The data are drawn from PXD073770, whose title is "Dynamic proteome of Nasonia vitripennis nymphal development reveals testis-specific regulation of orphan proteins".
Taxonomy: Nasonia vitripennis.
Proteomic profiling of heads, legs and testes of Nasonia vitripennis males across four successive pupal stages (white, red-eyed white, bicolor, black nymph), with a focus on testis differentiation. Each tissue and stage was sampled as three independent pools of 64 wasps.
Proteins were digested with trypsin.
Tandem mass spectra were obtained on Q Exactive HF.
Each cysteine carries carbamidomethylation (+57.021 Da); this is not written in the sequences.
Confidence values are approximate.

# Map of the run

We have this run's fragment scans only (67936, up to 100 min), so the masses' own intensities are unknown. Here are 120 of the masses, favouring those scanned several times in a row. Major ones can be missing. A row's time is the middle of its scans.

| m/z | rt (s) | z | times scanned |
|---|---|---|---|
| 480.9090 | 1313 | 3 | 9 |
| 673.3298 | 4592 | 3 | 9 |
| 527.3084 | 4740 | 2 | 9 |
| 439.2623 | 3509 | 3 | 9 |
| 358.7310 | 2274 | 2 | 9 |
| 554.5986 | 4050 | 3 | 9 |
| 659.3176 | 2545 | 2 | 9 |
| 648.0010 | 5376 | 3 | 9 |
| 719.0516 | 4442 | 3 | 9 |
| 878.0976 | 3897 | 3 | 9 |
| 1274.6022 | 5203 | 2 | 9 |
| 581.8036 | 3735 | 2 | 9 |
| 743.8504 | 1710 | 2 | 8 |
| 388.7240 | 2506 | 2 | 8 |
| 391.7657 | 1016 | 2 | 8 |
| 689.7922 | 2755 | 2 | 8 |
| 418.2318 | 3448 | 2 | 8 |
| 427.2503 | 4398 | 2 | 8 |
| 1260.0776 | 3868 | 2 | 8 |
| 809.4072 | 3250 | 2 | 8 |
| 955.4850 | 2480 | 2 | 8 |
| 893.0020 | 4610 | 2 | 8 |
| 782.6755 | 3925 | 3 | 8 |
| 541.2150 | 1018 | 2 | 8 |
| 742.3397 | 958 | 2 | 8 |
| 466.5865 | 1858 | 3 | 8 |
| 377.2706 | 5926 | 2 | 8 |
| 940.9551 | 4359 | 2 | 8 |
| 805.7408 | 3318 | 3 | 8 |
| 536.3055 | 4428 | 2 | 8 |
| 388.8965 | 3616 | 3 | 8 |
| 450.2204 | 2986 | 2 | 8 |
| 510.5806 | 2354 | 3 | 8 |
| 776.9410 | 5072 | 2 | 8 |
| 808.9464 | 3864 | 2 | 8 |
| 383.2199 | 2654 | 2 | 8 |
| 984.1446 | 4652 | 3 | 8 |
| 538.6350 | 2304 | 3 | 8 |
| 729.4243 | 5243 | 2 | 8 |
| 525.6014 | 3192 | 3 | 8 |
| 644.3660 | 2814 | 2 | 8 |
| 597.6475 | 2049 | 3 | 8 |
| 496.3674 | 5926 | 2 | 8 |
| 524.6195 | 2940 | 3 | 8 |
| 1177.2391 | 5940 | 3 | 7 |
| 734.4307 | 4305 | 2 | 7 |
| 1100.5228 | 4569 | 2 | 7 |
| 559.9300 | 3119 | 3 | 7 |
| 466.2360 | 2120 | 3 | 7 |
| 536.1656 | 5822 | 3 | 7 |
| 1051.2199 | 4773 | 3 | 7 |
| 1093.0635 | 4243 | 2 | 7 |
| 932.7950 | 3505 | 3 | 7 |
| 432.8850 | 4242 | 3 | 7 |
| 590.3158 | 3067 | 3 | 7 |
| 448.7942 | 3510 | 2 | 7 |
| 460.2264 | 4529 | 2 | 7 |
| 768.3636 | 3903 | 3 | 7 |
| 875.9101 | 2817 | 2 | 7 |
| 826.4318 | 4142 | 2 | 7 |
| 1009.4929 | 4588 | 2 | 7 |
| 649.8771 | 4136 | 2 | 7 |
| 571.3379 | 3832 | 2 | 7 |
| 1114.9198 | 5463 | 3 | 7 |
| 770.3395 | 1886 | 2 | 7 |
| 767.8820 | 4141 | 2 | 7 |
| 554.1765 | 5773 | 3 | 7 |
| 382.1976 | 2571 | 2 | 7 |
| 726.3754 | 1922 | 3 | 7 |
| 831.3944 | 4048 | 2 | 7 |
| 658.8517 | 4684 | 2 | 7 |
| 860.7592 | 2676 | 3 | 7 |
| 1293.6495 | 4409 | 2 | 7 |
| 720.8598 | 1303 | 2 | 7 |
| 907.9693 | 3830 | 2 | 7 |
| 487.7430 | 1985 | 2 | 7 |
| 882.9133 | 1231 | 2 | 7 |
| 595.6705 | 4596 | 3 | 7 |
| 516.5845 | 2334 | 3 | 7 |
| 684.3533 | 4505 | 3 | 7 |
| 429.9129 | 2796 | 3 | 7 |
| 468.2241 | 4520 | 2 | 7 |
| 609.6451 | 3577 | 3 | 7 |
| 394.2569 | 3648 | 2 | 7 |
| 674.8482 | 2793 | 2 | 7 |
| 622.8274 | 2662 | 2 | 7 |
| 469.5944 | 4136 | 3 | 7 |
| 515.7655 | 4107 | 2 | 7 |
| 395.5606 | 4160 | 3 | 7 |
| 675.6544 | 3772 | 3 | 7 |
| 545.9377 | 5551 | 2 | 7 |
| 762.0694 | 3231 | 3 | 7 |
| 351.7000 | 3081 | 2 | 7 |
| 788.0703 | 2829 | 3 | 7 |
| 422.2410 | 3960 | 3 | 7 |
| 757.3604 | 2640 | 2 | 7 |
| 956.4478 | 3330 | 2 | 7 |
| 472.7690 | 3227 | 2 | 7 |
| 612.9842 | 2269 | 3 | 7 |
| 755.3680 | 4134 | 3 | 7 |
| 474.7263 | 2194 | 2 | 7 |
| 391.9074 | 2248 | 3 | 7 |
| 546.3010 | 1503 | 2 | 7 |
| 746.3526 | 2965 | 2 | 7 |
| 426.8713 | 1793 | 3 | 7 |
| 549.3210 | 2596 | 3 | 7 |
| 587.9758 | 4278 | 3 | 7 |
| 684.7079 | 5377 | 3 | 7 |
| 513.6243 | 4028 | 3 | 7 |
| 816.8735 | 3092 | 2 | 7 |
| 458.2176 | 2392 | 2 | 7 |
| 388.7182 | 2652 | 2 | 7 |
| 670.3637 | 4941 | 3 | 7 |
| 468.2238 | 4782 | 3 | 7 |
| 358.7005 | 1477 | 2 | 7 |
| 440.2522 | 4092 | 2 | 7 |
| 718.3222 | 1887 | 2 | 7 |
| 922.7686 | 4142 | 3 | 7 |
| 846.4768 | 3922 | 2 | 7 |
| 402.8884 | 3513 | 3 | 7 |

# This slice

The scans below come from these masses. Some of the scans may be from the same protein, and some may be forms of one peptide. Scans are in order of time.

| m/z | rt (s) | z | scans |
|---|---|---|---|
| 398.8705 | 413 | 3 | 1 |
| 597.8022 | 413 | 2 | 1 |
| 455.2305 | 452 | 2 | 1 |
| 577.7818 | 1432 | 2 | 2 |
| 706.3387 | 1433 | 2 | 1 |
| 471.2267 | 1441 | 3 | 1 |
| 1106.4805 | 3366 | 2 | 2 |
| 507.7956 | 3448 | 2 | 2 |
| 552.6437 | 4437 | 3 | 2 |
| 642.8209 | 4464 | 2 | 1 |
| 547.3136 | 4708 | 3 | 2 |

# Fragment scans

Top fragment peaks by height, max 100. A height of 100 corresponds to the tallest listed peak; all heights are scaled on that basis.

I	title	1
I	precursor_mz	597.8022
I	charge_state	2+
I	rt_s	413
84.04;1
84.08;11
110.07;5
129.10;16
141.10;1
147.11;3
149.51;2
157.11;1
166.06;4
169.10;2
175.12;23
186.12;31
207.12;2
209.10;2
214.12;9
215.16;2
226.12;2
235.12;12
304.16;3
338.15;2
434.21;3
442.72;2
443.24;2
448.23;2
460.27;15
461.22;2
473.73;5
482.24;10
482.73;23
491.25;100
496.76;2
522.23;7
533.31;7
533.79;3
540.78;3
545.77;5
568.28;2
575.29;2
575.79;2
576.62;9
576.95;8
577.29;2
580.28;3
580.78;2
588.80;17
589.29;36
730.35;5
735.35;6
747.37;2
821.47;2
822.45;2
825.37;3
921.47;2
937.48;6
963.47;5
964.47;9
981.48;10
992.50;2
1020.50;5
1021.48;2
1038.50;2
Top candidate: NVPHTADRER (near certain, 99%)
Fragment assignments: {"175.12": "y1", "304.16": "y2", "460.27": "y3", "575.29": "y4", "747.37": "y6", "442.72": "y7²⁺", "981.48": "y8", "491.25": "y8²⁺", "540.78": "y9²⁺", "214.12": "b2", "448.23": "b4", "735.35": "b7", "157.11": "y1-H2O", "443.24": "y3-NH3", "730.35": "y6-NH3", "434.21": "y7-NH3²⁺", "963.47": "y8-H2O", "482.24": "y8-H2O²⁺", "482.73": "y8-NH3²⁺", "186.12": "a2", "588.80": "p-H2O²⁺", "589.29": "p-NH3²⁺", "207.12": "internal PH-CO", "235.12": "internal PH", "522.23": "internal PHTAD", "84.04": "imm. E-H2O", "110.07": "imm. H"}

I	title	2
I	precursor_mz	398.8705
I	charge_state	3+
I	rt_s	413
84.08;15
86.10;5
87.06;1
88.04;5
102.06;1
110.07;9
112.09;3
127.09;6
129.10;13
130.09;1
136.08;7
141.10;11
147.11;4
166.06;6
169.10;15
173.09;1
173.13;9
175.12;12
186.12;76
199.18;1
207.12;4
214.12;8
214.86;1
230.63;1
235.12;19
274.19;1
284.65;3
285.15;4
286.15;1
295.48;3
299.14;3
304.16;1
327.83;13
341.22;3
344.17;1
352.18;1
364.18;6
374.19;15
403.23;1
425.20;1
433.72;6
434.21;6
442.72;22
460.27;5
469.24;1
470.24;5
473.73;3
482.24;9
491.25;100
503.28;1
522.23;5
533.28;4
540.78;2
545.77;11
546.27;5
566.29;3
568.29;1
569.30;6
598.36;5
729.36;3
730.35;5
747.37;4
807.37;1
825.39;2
Same neutral mass as scan 1, in a different charge state and at about the same time. Recurring here: that scan's b2, y1, y2, y3, y6, y7²⁺, y8²⁺ and y9²⁺.
Top candidate: NVPHTADRER (near certain, 99%)
Fragment assignments: {"175.12": "y1", "304.16": "y2", "460.27": "y3", "230.63": "y3²⁺", "747.37": "y6", "374.19": "y6²⁺", "442.72": "y7²⁺", "295.48": "y7³⁺", "491.25": "y8²⁺", "327.83": "y8³⁺", "540.78": "y9²⁺", "214.12": "b2", "286.15": "y2-H2O", "730.35": "y6-NH3", "433.72": "y7-H2O²⁺", "434.21": "y7-NH3²⁺", "482.24": "y8-H2O²⁺", "87.06": "a1", "186.12": "a2", "173.09": "internal TA", "207.12": "internal PH-CO", "235.12": "internal PH", "522.23": "internal PHTAD", "88.04": "imm. D", "102.06": "imm. E", "110.07": "imm. H", "112.09": "imm. R-NH3"}

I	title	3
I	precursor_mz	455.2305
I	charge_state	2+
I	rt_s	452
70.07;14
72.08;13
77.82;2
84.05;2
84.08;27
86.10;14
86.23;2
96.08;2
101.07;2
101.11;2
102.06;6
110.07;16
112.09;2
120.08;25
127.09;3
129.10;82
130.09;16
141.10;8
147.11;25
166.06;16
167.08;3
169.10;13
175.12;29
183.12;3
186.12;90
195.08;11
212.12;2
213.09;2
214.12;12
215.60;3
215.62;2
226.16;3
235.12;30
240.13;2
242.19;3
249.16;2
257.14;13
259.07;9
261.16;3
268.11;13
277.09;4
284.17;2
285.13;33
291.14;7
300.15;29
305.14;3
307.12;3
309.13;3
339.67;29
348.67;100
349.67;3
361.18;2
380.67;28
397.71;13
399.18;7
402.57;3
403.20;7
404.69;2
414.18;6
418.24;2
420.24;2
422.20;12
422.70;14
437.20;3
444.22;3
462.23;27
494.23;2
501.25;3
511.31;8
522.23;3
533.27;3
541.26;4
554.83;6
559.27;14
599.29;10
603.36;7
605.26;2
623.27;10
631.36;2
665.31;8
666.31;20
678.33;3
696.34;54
Against scan 2, the neutral mass is about 285.14 Da lighter. The peaks in common include that scan's b2 and y1. Moved by the same mass, divided by the ion's charge: scan 2's y6 to 462.23 (y4 here), y7²⁺ to 300.15 (y5²⁺ here), y8²⁺ to 348.67 (y6²⁺ here).
Top candidate: NVPHTADR (near certain, 98%)
Fragment assignments: {"175.12": "y1", "361.18": "y3", "462.23": "y4", "599.29": "y5", "300.15": "y5²⁺", "696.34": "y6", "348.67": "y6²⁺", "214.12": "b2", "444.22": "y4-H2O", "291.14": "y5-H2O²⁺", "678.33": "y6-H2O", "339.67": "y6-H2O²⁺", "186.12": "a2", "235.12": "internal PH", "522.23": "internal PHTAD", "70.07": "imm. P", "72.08": "imm. V", "110.07": "imm. H", "112.09": "imm. R-NH3"}

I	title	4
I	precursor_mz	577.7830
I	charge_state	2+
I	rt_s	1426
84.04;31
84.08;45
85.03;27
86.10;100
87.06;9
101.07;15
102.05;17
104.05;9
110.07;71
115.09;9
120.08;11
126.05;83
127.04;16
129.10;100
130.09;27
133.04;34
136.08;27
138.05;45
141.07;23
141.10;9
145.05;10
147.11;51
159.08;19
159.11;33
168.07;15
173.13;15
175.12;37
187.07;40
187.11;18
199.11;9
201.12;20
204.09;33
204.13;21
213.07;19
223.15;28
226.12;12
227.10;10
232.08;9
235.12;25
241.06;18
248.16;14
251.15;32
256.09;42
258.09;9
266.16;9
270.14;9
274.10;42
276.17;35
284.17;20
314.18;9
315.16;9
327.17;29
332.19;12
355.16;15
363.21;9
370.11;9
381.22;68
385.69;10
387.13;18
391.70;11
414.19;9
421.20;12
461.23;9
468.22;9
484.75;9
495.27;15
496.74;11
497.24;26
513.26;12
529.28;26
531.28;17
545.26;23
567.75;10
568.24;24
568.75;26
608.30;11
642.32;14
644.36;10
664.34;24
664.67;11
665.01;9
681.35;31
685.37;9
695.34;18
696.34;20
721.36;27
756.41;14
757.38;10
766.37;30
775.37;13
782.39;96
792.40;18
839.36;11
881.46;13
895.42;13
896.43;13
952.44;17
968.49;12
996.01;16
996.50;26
Top candidate: ADSVTWNPHK (near certain, 99%)
Fragment assignments: {"147.11": "y1", "284.17": "y2", "381.22": "y3", "495.27": "y4", "681.35": "y5", "782.39": "y6", "391.70": "y6²⁺", "881.46": "y7", "968.49": "y8", "484.75": "y8²⁺", "187.07": "b2", "274.10": "b3", "129.10": "y1-H2O", "130.09": "y1-NH3", "266.16": "y2-H2O", "363.21": "y3-H2O", "256.09": "b3-H2O", "355.16": "b4-H2O", "159.08": "a2", "84.08": "imm. K-NH3", "87.06": "imm. N", "110.07": "imm. H"}
Probably mixed in: CPEASFEQGK, 2+, precursor 576.75. Ions: y2 204.13, b2 258.09, y3 332.19, b3 387.13, y4 461.23, y5 608.30, y7 766.37, y8 895.42

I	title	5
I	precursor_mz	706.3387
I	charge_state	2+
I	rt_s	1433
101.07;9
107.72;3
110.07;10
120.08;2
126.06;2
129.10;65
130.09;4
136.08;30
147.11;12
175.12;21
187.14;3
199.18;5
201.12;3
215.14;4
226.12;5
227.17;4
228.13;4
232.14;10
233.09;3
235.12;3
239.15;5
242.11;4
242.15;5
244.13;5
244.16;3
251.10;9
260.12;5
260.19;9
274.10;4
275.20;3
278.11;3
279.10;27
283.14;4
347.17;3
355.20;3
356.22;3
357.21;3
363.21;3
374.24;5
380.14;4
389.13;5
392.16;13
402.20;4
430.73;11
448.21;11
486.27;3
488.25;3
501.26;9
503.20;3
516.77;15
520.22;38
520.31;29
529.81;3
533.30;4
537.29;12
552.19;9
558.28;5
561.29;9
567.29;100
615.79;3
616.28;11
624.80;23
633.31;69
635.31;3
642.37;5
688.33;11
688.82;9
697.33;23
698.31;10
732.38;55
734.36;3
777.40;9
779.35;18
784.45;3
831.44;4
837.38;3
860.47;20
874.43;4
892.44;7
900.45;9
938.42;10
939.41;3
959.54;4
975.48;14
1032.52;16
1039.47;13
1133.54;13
Top candidate: YDTGDKVIQCGR (near certain, 99%)
Fragment assignments: {"175.12": "y1", "232.14": "y2", "392.16": "y3", "520.22": "y4", "633.31": "y5", "732.38": "y6", "860.47": "y7", "430.73": "y7²⁺", "488.25": "y8²⁺", "1032.52": "y9", "516.77": "y9²⁺", "567.29": "y10²⁺", "624.80": "y11²⁺", "279.10": "b2", "380.14": "b3", "552.19": "b5", "779.35": "b7", "892.44": "b8", "503.20": "y4-NH3", "616.28": "y5-NH3", "558.28": "y10-H2O²⁺", "615.79": "y11-H2O²⁺", "874.43": "b8-H2O", "251.10": "a2", "697.33": "p-H2O²⁺", "242.15": "internal IQ", "244.13": "internal DK", "274.10": "internal DTG", "389.13": "internal DTGD", "402.20": "internal TGDK", "101.07": "imm. Q", "136.08": "imm. Y"}

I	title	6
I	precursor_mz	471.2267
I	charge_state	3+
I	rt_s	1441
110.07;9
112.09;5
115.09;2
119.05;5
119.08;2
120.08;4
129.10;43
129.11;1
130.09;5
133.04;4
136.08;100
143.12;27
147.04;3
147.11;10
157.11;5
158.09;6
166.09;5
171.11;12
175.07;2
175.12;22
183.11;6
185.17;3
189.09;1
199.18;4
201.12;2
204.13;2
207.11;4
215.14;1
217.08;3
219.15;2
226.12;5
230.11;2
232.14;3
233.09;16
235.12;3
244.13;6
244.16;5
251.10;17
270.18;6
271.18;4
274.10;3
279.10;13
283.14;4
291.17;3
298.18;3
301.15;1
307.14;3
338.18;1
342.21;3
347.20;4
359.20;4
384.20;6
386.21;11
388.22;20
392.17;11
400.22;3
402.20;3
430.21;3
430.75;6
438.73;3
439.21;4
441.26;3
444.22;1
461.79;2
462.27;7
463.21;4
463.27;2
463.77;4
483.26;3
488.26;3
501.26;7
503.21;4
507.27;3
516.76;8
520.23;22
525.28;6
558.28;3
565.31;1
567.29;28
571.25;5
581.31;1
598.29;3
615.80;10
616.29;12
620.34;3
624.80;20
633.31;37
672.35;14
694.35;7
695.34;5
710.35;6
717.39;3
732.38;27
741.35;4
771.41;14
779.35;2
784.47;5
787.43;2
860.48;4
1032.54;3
Same neutral mass as scan 5, in a different charge state and at about the same time. Shared peaks include scan 5's y4, y5, y6, y7, y8²⁺, y9²⁺, y10²⁺ and y11²⁺.
Top candidate: YDTGDKVIQCGR (near certain, 99%)
Fragment assignments: {"175.12": "y1", "232.14": "y2", "392.17": "y3", "520.23": "y4", "633.31": "y5", "732.38": "y6", "860.48": "y7", "430.75": "y7²⁺", "488.26": "y8²⁺", "516.76": "y9²⁺", "567.29": "y10²⁺", "624.80": "y11²⁺", "279.10": "b2", "779.35": "b7", "157.11": "y1-H2O", "158.09": "y1-NH3", "503.21": "y4-NH3", "558.28": "y10-H2O²⁺", "615.80": "y11-H2O²⁺", "251.10": "a2", "189.09": "internal DT-CO", "217.08": "internal DT", "244.13": "internal DK", "274.10": "internal DTG", "301.15": "internal GDK", "400.22": "internal GDKV", "402.20": "internal TGDK", "112.09": "imm. R-NH3", "129.11": "imm. R", "133.04": "imm. C(cam)", "136.08": "imm. Y", "616.29": "y11-H2O²⁺ M+1"}

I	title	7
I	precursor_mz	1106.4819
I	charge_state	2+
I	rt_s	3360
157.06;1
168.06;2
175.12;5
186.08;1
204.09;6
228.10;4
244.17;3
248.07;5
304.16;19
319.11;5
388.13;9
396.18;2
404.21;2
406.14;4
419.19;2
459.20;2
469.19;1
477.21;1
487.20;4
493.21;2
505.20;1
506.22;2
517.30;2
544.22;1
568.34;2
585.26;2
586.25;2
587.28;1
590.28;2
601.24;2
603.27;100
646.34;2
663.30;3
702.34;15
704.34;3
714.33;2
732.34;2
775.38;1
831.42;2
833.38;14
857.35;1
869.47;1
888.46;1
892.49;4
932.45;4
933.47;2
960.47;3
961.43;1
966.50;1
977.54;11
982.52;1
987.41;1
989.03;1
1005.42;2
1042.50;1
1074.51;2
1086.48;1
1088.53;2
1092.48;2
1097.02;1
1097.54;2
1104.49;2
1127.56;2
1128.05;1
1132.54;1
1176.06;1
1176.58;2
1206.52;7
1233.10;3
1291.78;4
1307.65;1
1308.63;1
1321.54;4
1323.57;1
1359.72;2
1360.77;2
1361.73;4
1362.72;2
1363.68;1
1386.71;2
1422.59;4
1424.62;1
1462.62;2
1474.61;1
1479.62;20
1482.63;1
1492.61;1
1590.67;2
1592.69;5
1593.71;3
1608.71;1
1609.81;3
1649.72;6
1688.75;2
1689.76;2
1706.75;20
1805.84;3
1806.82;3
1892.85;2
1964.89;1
Top candidate: SCASVGGLGTDNCVMVPSDER isolated at M+1 (near certain, 99%)
Fragment assignments: {"175.12": "y1", "304.16": "y2", "419.19": "y3", "506.22": "y4", "603.27": "y5", "702.34": "y6", "833.38": "y7", "932.45": "y8", "1092.48": "y9", "1206.52": "y10", "1321.54": "y11", "1422.59": "y12", "1479.62": "y13", "1592.69": "y14", "1649.72": "y15", "1706.75": "y16", "1892.85": "y18", "248.07": "b2", "319.11": "b3", "406.14": "b4", "505.20": "b5", "732.34": "b8", "1005.42": "b11", "585.26": "y5-H2O", "586.25": "y5-NH3", "1688.75": "y16-H2O", "388.13": "b4-H2O", "487.20": "b5-H2O", "544.22": "b6-H2O", "601.24": "b7-H2O", "714.33": "b8-H2O", "987.41": "b11-H2O", "1590.67": "b16-H2O", "477.21": "a5"}

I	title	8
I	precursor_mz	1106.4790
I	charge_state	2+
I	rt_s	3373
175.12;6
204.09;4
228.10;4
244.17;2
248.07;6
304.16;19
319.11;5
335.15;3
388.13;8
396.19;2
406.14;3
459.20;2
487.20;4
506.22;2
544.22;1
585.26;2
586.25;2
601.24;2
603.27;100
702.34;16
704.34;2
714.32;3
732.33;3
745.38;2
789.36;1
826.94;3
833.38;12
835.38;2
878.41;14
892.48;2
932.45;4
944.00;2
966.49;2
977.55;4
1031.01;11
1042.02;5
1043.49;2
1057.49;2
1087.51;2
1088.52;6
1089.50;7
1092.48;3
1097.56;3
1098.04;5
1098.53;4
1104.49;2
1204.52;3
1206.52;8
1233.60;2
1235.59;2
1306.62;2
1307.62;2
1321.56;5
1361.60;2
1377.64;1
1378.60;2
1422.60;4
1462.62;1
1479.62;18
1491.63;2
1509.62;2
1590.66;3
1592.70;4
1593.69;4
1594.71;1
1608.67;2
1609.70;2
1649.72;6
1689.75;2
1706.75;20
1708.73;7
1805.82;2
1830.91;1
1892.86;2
Top candidate: SCASVGGLGTDNCVMVPSDER isolated at M+1 (near certain, 99%)
Fragment assignments: {"175.12": "y1", "304.16": "y2", "506.22": "y4", "603.27": "y5", "702.34": "y6", "833.38": "y7", "932.45": "y8", "1092.48": "y9", "1206.52": "y10", "1321.56": "y11", "1422.60": "y12", "1479.62": "y13", "1592.70": "y14", "1649.72": "y15", "1706.75": "y16", "1805.82": "y17", "1892.86": "y18", "248.07": "b2", "319.11": "b3", "406.14": "b4", "732.33": "b8", "789.36": "b9", "1509.62": "b15", "1608.67": "b16", "585.26": "y5-H2O", "586.25": "y5-NH3", "388.13": "b4-H2O", "487.20": "b5-H2O", "544.22": "b6-H2O", "601.24": "b7-H2O", "714.32": "b8-H2O", "1590.66": "b16-H2O", "704.34": "a8"}

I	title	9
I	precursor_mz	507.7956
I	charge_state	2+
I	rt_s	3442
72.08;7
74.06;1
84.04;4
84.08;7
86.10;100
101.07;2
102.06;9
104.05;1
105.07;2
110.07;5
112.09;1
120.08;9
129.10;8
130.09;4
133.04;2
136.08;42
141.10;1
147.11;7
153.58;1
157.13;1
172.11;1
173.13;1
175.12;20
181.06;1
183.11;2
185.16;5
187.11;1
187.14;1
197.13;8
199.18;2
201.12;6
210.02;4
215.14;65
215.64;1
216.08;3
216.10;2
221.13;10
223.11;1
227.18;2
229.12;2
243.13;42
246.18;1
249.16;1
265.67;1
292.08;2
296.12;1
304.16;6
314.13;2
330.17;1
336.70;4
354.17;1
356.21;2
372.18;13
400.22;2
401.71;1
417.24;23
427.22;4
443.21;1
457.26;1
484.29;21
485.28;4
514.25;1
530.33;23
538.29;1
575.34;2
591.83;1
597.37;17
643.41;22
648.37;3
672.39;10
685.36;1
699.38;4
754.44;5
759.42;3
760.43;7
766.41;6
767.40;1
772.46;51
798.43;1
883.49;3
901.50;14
Top candidate: LEELILER (near certain, 99%)
Fragment assignments: {"175.12": "y1", "304.16": "y2", "417.24": "y3", "530.33": "y4", "265.67": "y4²⁺", "643.41": "y5", "772.46": "y6", "901.50": "y7", "243.13": "b2", "372.18": "b3", "400.22": "y3-NH3", "754.44": "y6-H2O", "883.49": "y7-H2O", "354.17": "b3-H2O", "215.14": "a2", "199.18": "internal LI-CO", "227.18": "internal LI", "84.04": "imm. E-H2O", "86.10": "imm. L/I", "102.06": "imm. E", "112.09": "imm. R-NH3"}
Probably mixed in: RVIDLYSPSEIVK, 3+, precursor 506.96. Ions: y1 147.11, y2 246.18, b4 484.29, y5 575.34, b5 597.37, y6 672.39, y7 759.42, b6 760.43

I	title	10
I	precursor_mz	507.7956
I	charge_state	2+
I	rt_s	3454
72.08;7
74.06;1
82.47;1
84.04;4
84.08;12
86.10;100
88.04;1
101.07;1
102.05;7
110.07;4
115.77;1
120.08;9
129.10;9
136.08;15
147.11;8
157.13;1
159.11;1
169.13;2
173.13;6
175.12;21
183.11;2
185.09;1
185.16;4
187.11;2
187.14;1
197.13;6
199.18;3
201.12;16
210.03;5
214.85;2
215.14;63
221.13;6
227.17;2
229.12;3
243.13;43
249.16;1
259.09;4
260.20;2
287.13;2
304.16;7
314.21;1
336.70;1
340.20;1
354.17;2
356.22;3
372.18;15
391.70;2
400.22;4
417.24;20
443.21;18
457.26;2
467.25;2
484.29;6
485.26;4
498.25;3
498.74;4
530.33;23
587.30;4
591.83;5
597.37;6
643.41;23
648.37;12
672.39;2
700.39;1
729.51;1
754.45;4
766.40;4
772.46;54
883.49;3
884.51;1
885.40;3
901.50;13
Same precursor as scan 9 and at about the same time. The peaks in common include scan 9's b3, y1, y2, y3, y4, y5, y6 and y7.
Top candidate: LEELILER (near certain, 99%)
Fragment assignments: {"175.12": "y1", "304.16": "y2", "417.24": "y3", "530.33": "y4", "643.41": "y5", "772.46": "y6", "901.50": "y7", "243.13": "b2", "372.18": "b3", "485.26": "b4", "287.13": "y2-NH3", "400.22": "y3-NH3", "754.45": "y6-H2O", "883.49": "y7-H2O", "354.17": "b3-H2O", "467.25": "b4-H2O", "215.14": "a2", "457.26": "a4", "199.18": "internal LI-CO", "227.17": "internal LI", "259.09": "internal EE", "356.22": "internal ELI", "84.04": "imm. E-H2O", "86.10": "imm. L/I", "102.05": "imm. E"}

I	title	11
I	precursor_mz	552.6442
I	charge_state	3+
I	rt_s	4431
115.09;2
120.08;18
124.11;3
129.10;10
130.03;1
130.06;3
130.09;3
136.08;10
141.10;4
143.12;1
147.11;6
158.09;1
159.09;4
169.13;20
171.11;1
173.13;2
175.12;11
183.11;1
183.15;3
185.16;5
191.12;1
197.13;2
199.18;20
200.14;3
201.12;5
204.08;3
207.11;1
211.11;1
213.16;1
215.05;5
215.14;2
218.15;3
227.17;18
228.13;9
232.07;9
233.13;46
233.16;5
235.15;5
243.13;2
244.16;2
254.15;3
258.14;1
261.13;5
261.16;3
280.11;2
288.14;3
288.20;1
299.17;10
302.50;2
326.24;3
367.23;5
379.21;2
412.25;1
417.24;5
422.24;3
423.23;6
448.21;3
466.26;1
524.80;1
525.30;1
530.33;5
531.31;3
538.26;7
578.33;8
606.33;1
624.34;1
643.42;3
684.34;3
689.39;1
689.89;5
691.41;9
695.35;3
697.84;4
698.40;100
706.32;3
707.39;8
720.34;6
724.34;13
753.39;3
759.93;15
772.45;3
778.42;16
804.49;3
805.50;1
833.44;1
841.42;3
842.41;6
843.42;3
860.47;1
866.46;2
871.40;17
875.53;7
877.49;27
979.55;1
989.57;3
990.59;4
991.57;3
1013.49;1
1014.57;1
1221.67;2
Against scan 9, the neutral mass is about 641.33 Da heavier. The peaks in common include that scan's y1, y3, y4, y5 and y6. Moved by the same mass: that scan's b3 to 1013.49 (b8 here).
Top candidate: M[Oxidation]IPQRLEELILER (near certain, 99%)
Fragment assignments: {"175.12": "y1", "417.24": "y3", "530.33": "y4", "643.42": "y5", "772.45": "y6", "1014.57": "y8", "698.40": "y11²⁺", "261.13": "b2", "1013.49": "b8", "158.09": "y1-NH3", "689.39": "y11-H2O²⁺", "689.89": "y11-NH3²⁺", "197.13": "b2-CH4SO", "422.24": "b4-CH4SO", "624.34": "b5-H2O", "866.46": "b7-H2O", "1221.67": "b10-H2O", "233.13": "a2", "531.31": "p-CH4SO³⁺", "753.39": "internal PQRLEE"}
Probably mixed in: ILVATNLFGR, 2+, precursor 552.33. Ions: b2 227.17, b3 326.24, y3 379.21, y5 606.33, y6 707.39, y7 778.42, y8 877.49

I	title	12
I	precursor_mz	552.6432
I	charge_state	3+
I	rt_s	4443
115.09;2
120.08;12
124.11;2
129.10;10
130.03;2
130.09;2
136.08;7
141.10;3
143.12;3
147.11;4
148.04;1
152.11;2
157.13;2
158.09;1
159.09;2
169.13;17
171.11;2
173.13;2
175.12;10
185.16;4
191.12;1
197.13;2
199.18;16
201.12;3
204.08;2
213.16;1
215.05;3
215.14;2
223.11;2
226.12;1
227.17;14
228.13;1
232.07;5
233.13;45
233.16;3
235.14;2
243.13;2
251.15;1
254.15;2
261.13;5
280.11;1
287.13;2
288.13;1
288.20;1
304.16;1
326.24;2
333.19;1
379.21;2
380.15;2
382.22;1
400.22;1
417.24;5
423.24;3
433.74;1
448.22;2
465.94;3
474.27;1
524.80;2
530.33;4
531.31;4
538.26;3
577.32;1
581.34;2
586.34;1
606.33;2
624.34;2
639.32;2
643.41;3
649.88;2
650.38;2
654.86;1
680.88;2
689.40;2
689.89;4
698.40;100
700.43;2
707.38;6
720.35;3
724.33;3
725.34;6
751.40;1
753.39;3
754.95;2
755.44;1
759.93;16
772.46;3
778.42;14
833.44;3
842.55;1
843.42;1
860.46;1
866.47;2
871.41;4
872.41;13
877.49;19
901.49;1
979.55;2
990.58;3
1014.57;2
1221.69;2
Same precursor as scan 11 and at about the same time. Shared peaks include that scan's b2, y1, y3, y4, y5, y6, y8 and y11²⁺.
Top candidate: M[Oxidation]IPQRLEELILER (near certain, 99%)
Fragment assignments: {"175.12": "y1", "304.16": "y2", "417.24": "y3", "530.33": "y4", "643.41": "y5", "772.46": "y6", "901.49": "y7", "1014.57": "y8", "649.88": "y10²⁺", "698.40": "y11²⁺", "465.94": "y11³⁺", "754.95": "y12²⁺", "261.13": "b2", "755.44": "b6", "158.09": "y1-NH3", "287.13": "y2-NH3", "400.22": "y3-NH3", "689.40": "y11-H2O²⁺", "689.89": "y11-NH3²⁺", "197.13": "b2-CH4SO", "866.47": "b7-H2O", "433.74": "b7-H2O²⁺", "233.13": "a2", "215.14": "internal LE-CO", "226.12": "internal PQ", "243.13": "internal LE", "382.22": "internal PQR", "624.34": "internal PQRLE", "753.39": "internal PQRLEE", "650.38": "y10²⁺ M+1"}
Probably mixed in: ILVATNLFGR, 2+, precursor 552.33. Ions: b2 227.17, b3 326.24, y3 379.21, y5 606.33, y6 707.38, y7 778.42, y8 877.49, y9 990.58

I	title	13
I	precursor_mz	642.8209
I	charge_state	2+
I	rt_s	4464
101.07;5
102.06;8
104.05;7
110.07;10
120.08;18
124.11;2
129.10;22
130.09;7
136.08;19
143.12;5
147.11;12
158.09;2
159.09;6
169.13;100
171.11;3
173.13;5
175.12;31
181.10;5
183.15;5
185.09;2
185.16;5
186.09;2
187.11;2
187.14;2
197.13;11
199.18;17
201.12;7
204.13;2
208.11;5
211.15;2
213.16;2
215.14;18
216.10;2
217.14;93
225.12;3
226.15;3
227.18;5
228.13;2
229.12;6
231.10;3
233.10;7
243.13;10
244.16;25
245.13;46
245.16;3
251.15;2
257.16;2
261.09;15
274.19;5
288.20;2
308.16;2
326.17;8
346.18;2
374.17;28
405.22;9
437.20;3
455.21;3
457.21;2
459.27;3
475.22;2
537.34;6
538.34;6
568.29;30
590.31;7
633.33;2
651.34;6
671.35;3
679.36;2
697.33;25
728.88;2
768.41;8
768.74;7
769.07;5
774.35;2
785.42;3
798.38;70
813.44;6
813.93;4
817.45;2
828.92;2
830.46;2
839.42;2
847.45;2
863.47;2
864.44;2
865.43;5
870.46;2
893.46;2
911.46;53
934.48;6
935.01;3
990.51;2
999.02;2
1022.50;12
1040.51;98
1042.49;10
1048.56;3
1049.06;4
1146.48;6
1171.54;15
Top candidate: LMELTEYMVR (near certain, 99%)
Fragment assignments: {"175.12": "y1", "274.19": "y2", "405.22": "y3", "568.29": "y4", "697.33": "y5", "798.38": "y6", "911.46": "y7", "1040.51": "y8", "1171.54": "y9", "245.13": "b2", "374.17": "b3", "158.09": "y1-NH3", "257.16": "y2-NH3", "1022.50": "y8-H2O", "217.14": "a2", "346.18": "a3", "187.14": "internal LT-CO", "197.13": "internal LT-H2O", "215.14": "internal LT", "225.12": "internal EL-H2O", "231.10": "internal TE", "233.10": "internal ME-CO", "243.13": "internal EL", "261.09": "internal ME", "475.22": "internal MELT", "102.06": "imm. E", "104.05": "imm. M", "136.08": "imm. Y"}

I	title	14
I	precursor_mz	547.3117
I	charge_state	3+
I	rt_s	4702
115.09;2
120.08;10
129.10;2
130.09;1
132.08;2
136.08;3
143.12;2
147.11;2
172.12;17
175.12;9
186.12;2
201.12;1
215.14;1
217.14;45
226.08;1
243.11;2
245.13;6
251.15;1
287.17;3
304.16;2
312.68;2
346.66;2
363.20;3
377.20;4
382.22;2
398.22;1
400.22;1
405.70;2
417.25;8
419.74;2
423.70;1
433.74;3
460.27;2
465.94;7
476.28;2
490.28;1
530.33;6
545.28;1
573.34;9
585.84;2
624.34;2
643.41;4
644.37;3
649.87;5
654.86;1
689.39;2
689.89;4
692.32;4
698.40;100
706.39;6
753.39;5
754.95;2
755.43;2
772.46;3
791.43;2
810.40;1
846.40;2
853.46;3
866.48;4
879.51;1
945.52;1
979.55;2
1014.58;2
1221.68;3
Compared with scan 12, this peptide measures about 15.99 Da lighter. The peaks in common include scan 12's y4, y5, y6, y8, y10²⁺, y11²⁺, y11³⁺ and y12²⁺. Moved by the same mass: that scan's b2 to 245.13.
Top candidate: MIPQRLEELILER (near certain, 99%)
Fragment assignments: {"175.12": "y1", "304.16": "y2", "417.25": "y3", "530.33": "y4", "643.41": "y5", "772.46": "y6", "1014.58": "y8", "585.84": "y9²⁺", "649.87": "y10²⁺", "698.40": "y11²⁺", "465.94": "y11³⁺", "754.95": "y12²⁺", "245.13": "b2", "400.22": "y3-NH3", "755.43": "y6-NH3", "689.39": "y11-H2O²⁺", "689.89": "y11-NH3²⁺", "217.14": "a2", "382.22": "internal PQR", "624.34": "internal PQRLE", "753.39": "internal PQRLEE"}

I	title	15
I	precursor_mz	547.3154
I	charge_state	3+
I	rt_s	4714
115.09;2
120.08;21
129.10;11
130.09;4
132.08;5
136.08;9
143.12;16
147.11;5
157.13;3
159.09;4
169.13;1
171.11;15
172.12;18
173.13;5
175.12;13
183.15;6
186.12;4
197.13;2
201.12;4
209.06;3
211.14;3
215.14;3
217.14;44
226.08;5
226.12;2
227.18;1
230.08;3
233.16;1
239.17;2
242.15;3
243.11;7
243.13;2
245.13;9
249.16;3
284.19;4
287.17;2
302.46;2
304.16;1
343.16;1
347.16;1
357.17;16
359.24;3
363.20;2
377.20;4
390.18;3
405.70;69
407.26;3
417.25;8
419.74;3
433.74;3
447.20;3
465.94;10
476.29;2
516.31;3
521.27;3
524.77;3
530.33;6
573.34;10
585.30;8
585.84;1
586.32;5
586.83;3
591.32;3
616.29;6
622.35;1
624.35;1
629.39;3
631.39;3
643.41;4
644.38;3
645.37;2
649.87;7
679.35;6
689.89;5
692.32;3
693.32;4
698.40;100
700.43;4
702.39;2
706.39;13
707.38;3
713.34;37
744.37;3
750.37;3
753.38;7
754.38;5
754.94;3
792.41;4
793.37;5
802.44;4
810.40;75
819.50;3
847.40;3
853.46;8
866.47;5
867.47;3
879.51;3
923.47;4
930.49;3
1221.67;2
Same precursor as scan 14 and at about the same time. The peaks in common include scan 14's y2, y3, y4, y5, y10²⁺, y11²⁺, y11³⁺ and y12²⁺.
Top candidate: MIPQRLEELILER (very likely, 90%)
Fragment assignments: {"175.12": "y1", "304.16": "y2", "417.25": "y3", "530.33": "y4", "643.41": "y5", "649.87": "y10²⁺", "698.40": "y11²⁺", "465.94": "y11³⁺", "754.94": "y12²⁺", "245.13": "b2", "689.89": "y11-NH3²⁺", "217.14": "a2", "624.35": "internal PQRLE", "753.38": "internal PQRLEE"}

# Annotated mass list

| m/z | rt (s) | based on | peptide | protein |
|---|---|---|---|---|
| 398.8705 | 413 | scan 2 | NVPHTADRER | Glutamate decarboxylase (A0A7M7J4X6) |
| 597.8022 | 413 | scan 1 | NVPHTADRER | Glutamate decarboxylase (A0A7M7J4X6) |
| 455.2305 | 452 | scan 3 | NVPHTADR | Glutamate decarboxylase (A0A7M7J4X6) |
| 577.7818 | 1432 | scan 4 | ADSVTWNPHK | Glutamate decarboxylase (A0A7M7J4X6) |
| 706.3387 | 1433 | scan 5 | YDTGDKVIQCGR | Glutamate decarboxylase (A0A7M7J4X6) |
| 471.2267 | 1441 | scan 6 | YDTGDKVIQCGR | Glutamate decarboxylase (A0A7M7J4X6) |
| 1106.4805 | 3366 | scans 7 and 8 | SCASVGGLGTDNCVMVPSDER isolated at M+1 | Glutamate decarboxylase (A0A7M7J4X6) |
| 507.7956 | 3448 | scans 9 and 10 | LEELILER | Glutamate decarboxylase (A0A7M7J4X6) |
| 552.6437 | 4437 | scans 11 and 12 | M[Oxidation]IPQRLEELILER | Glutamate decarboxylase (A0A7M7J4X6) |
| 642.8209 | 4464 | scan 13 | LMELTEYMVR | Glutamate decarboxylase (A0A7M7J4X6) |
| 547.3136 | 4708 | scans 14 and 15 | MIPQRLEELILER | Glutamate decarboxylase (A0A7M7J4X6) |

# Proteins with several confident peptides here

- Scans 1, 2, 3, 4, 5, 6, 7, 8, 9, 10, 11, 12, 13, 14 and 15: 8 peptides of Glutamate decarboxylase (A0A7M7J4X6). These scans cover residues 245-265, 268-280, 346-355, 396-407, 433-442 and 473-482 of its 543 residues.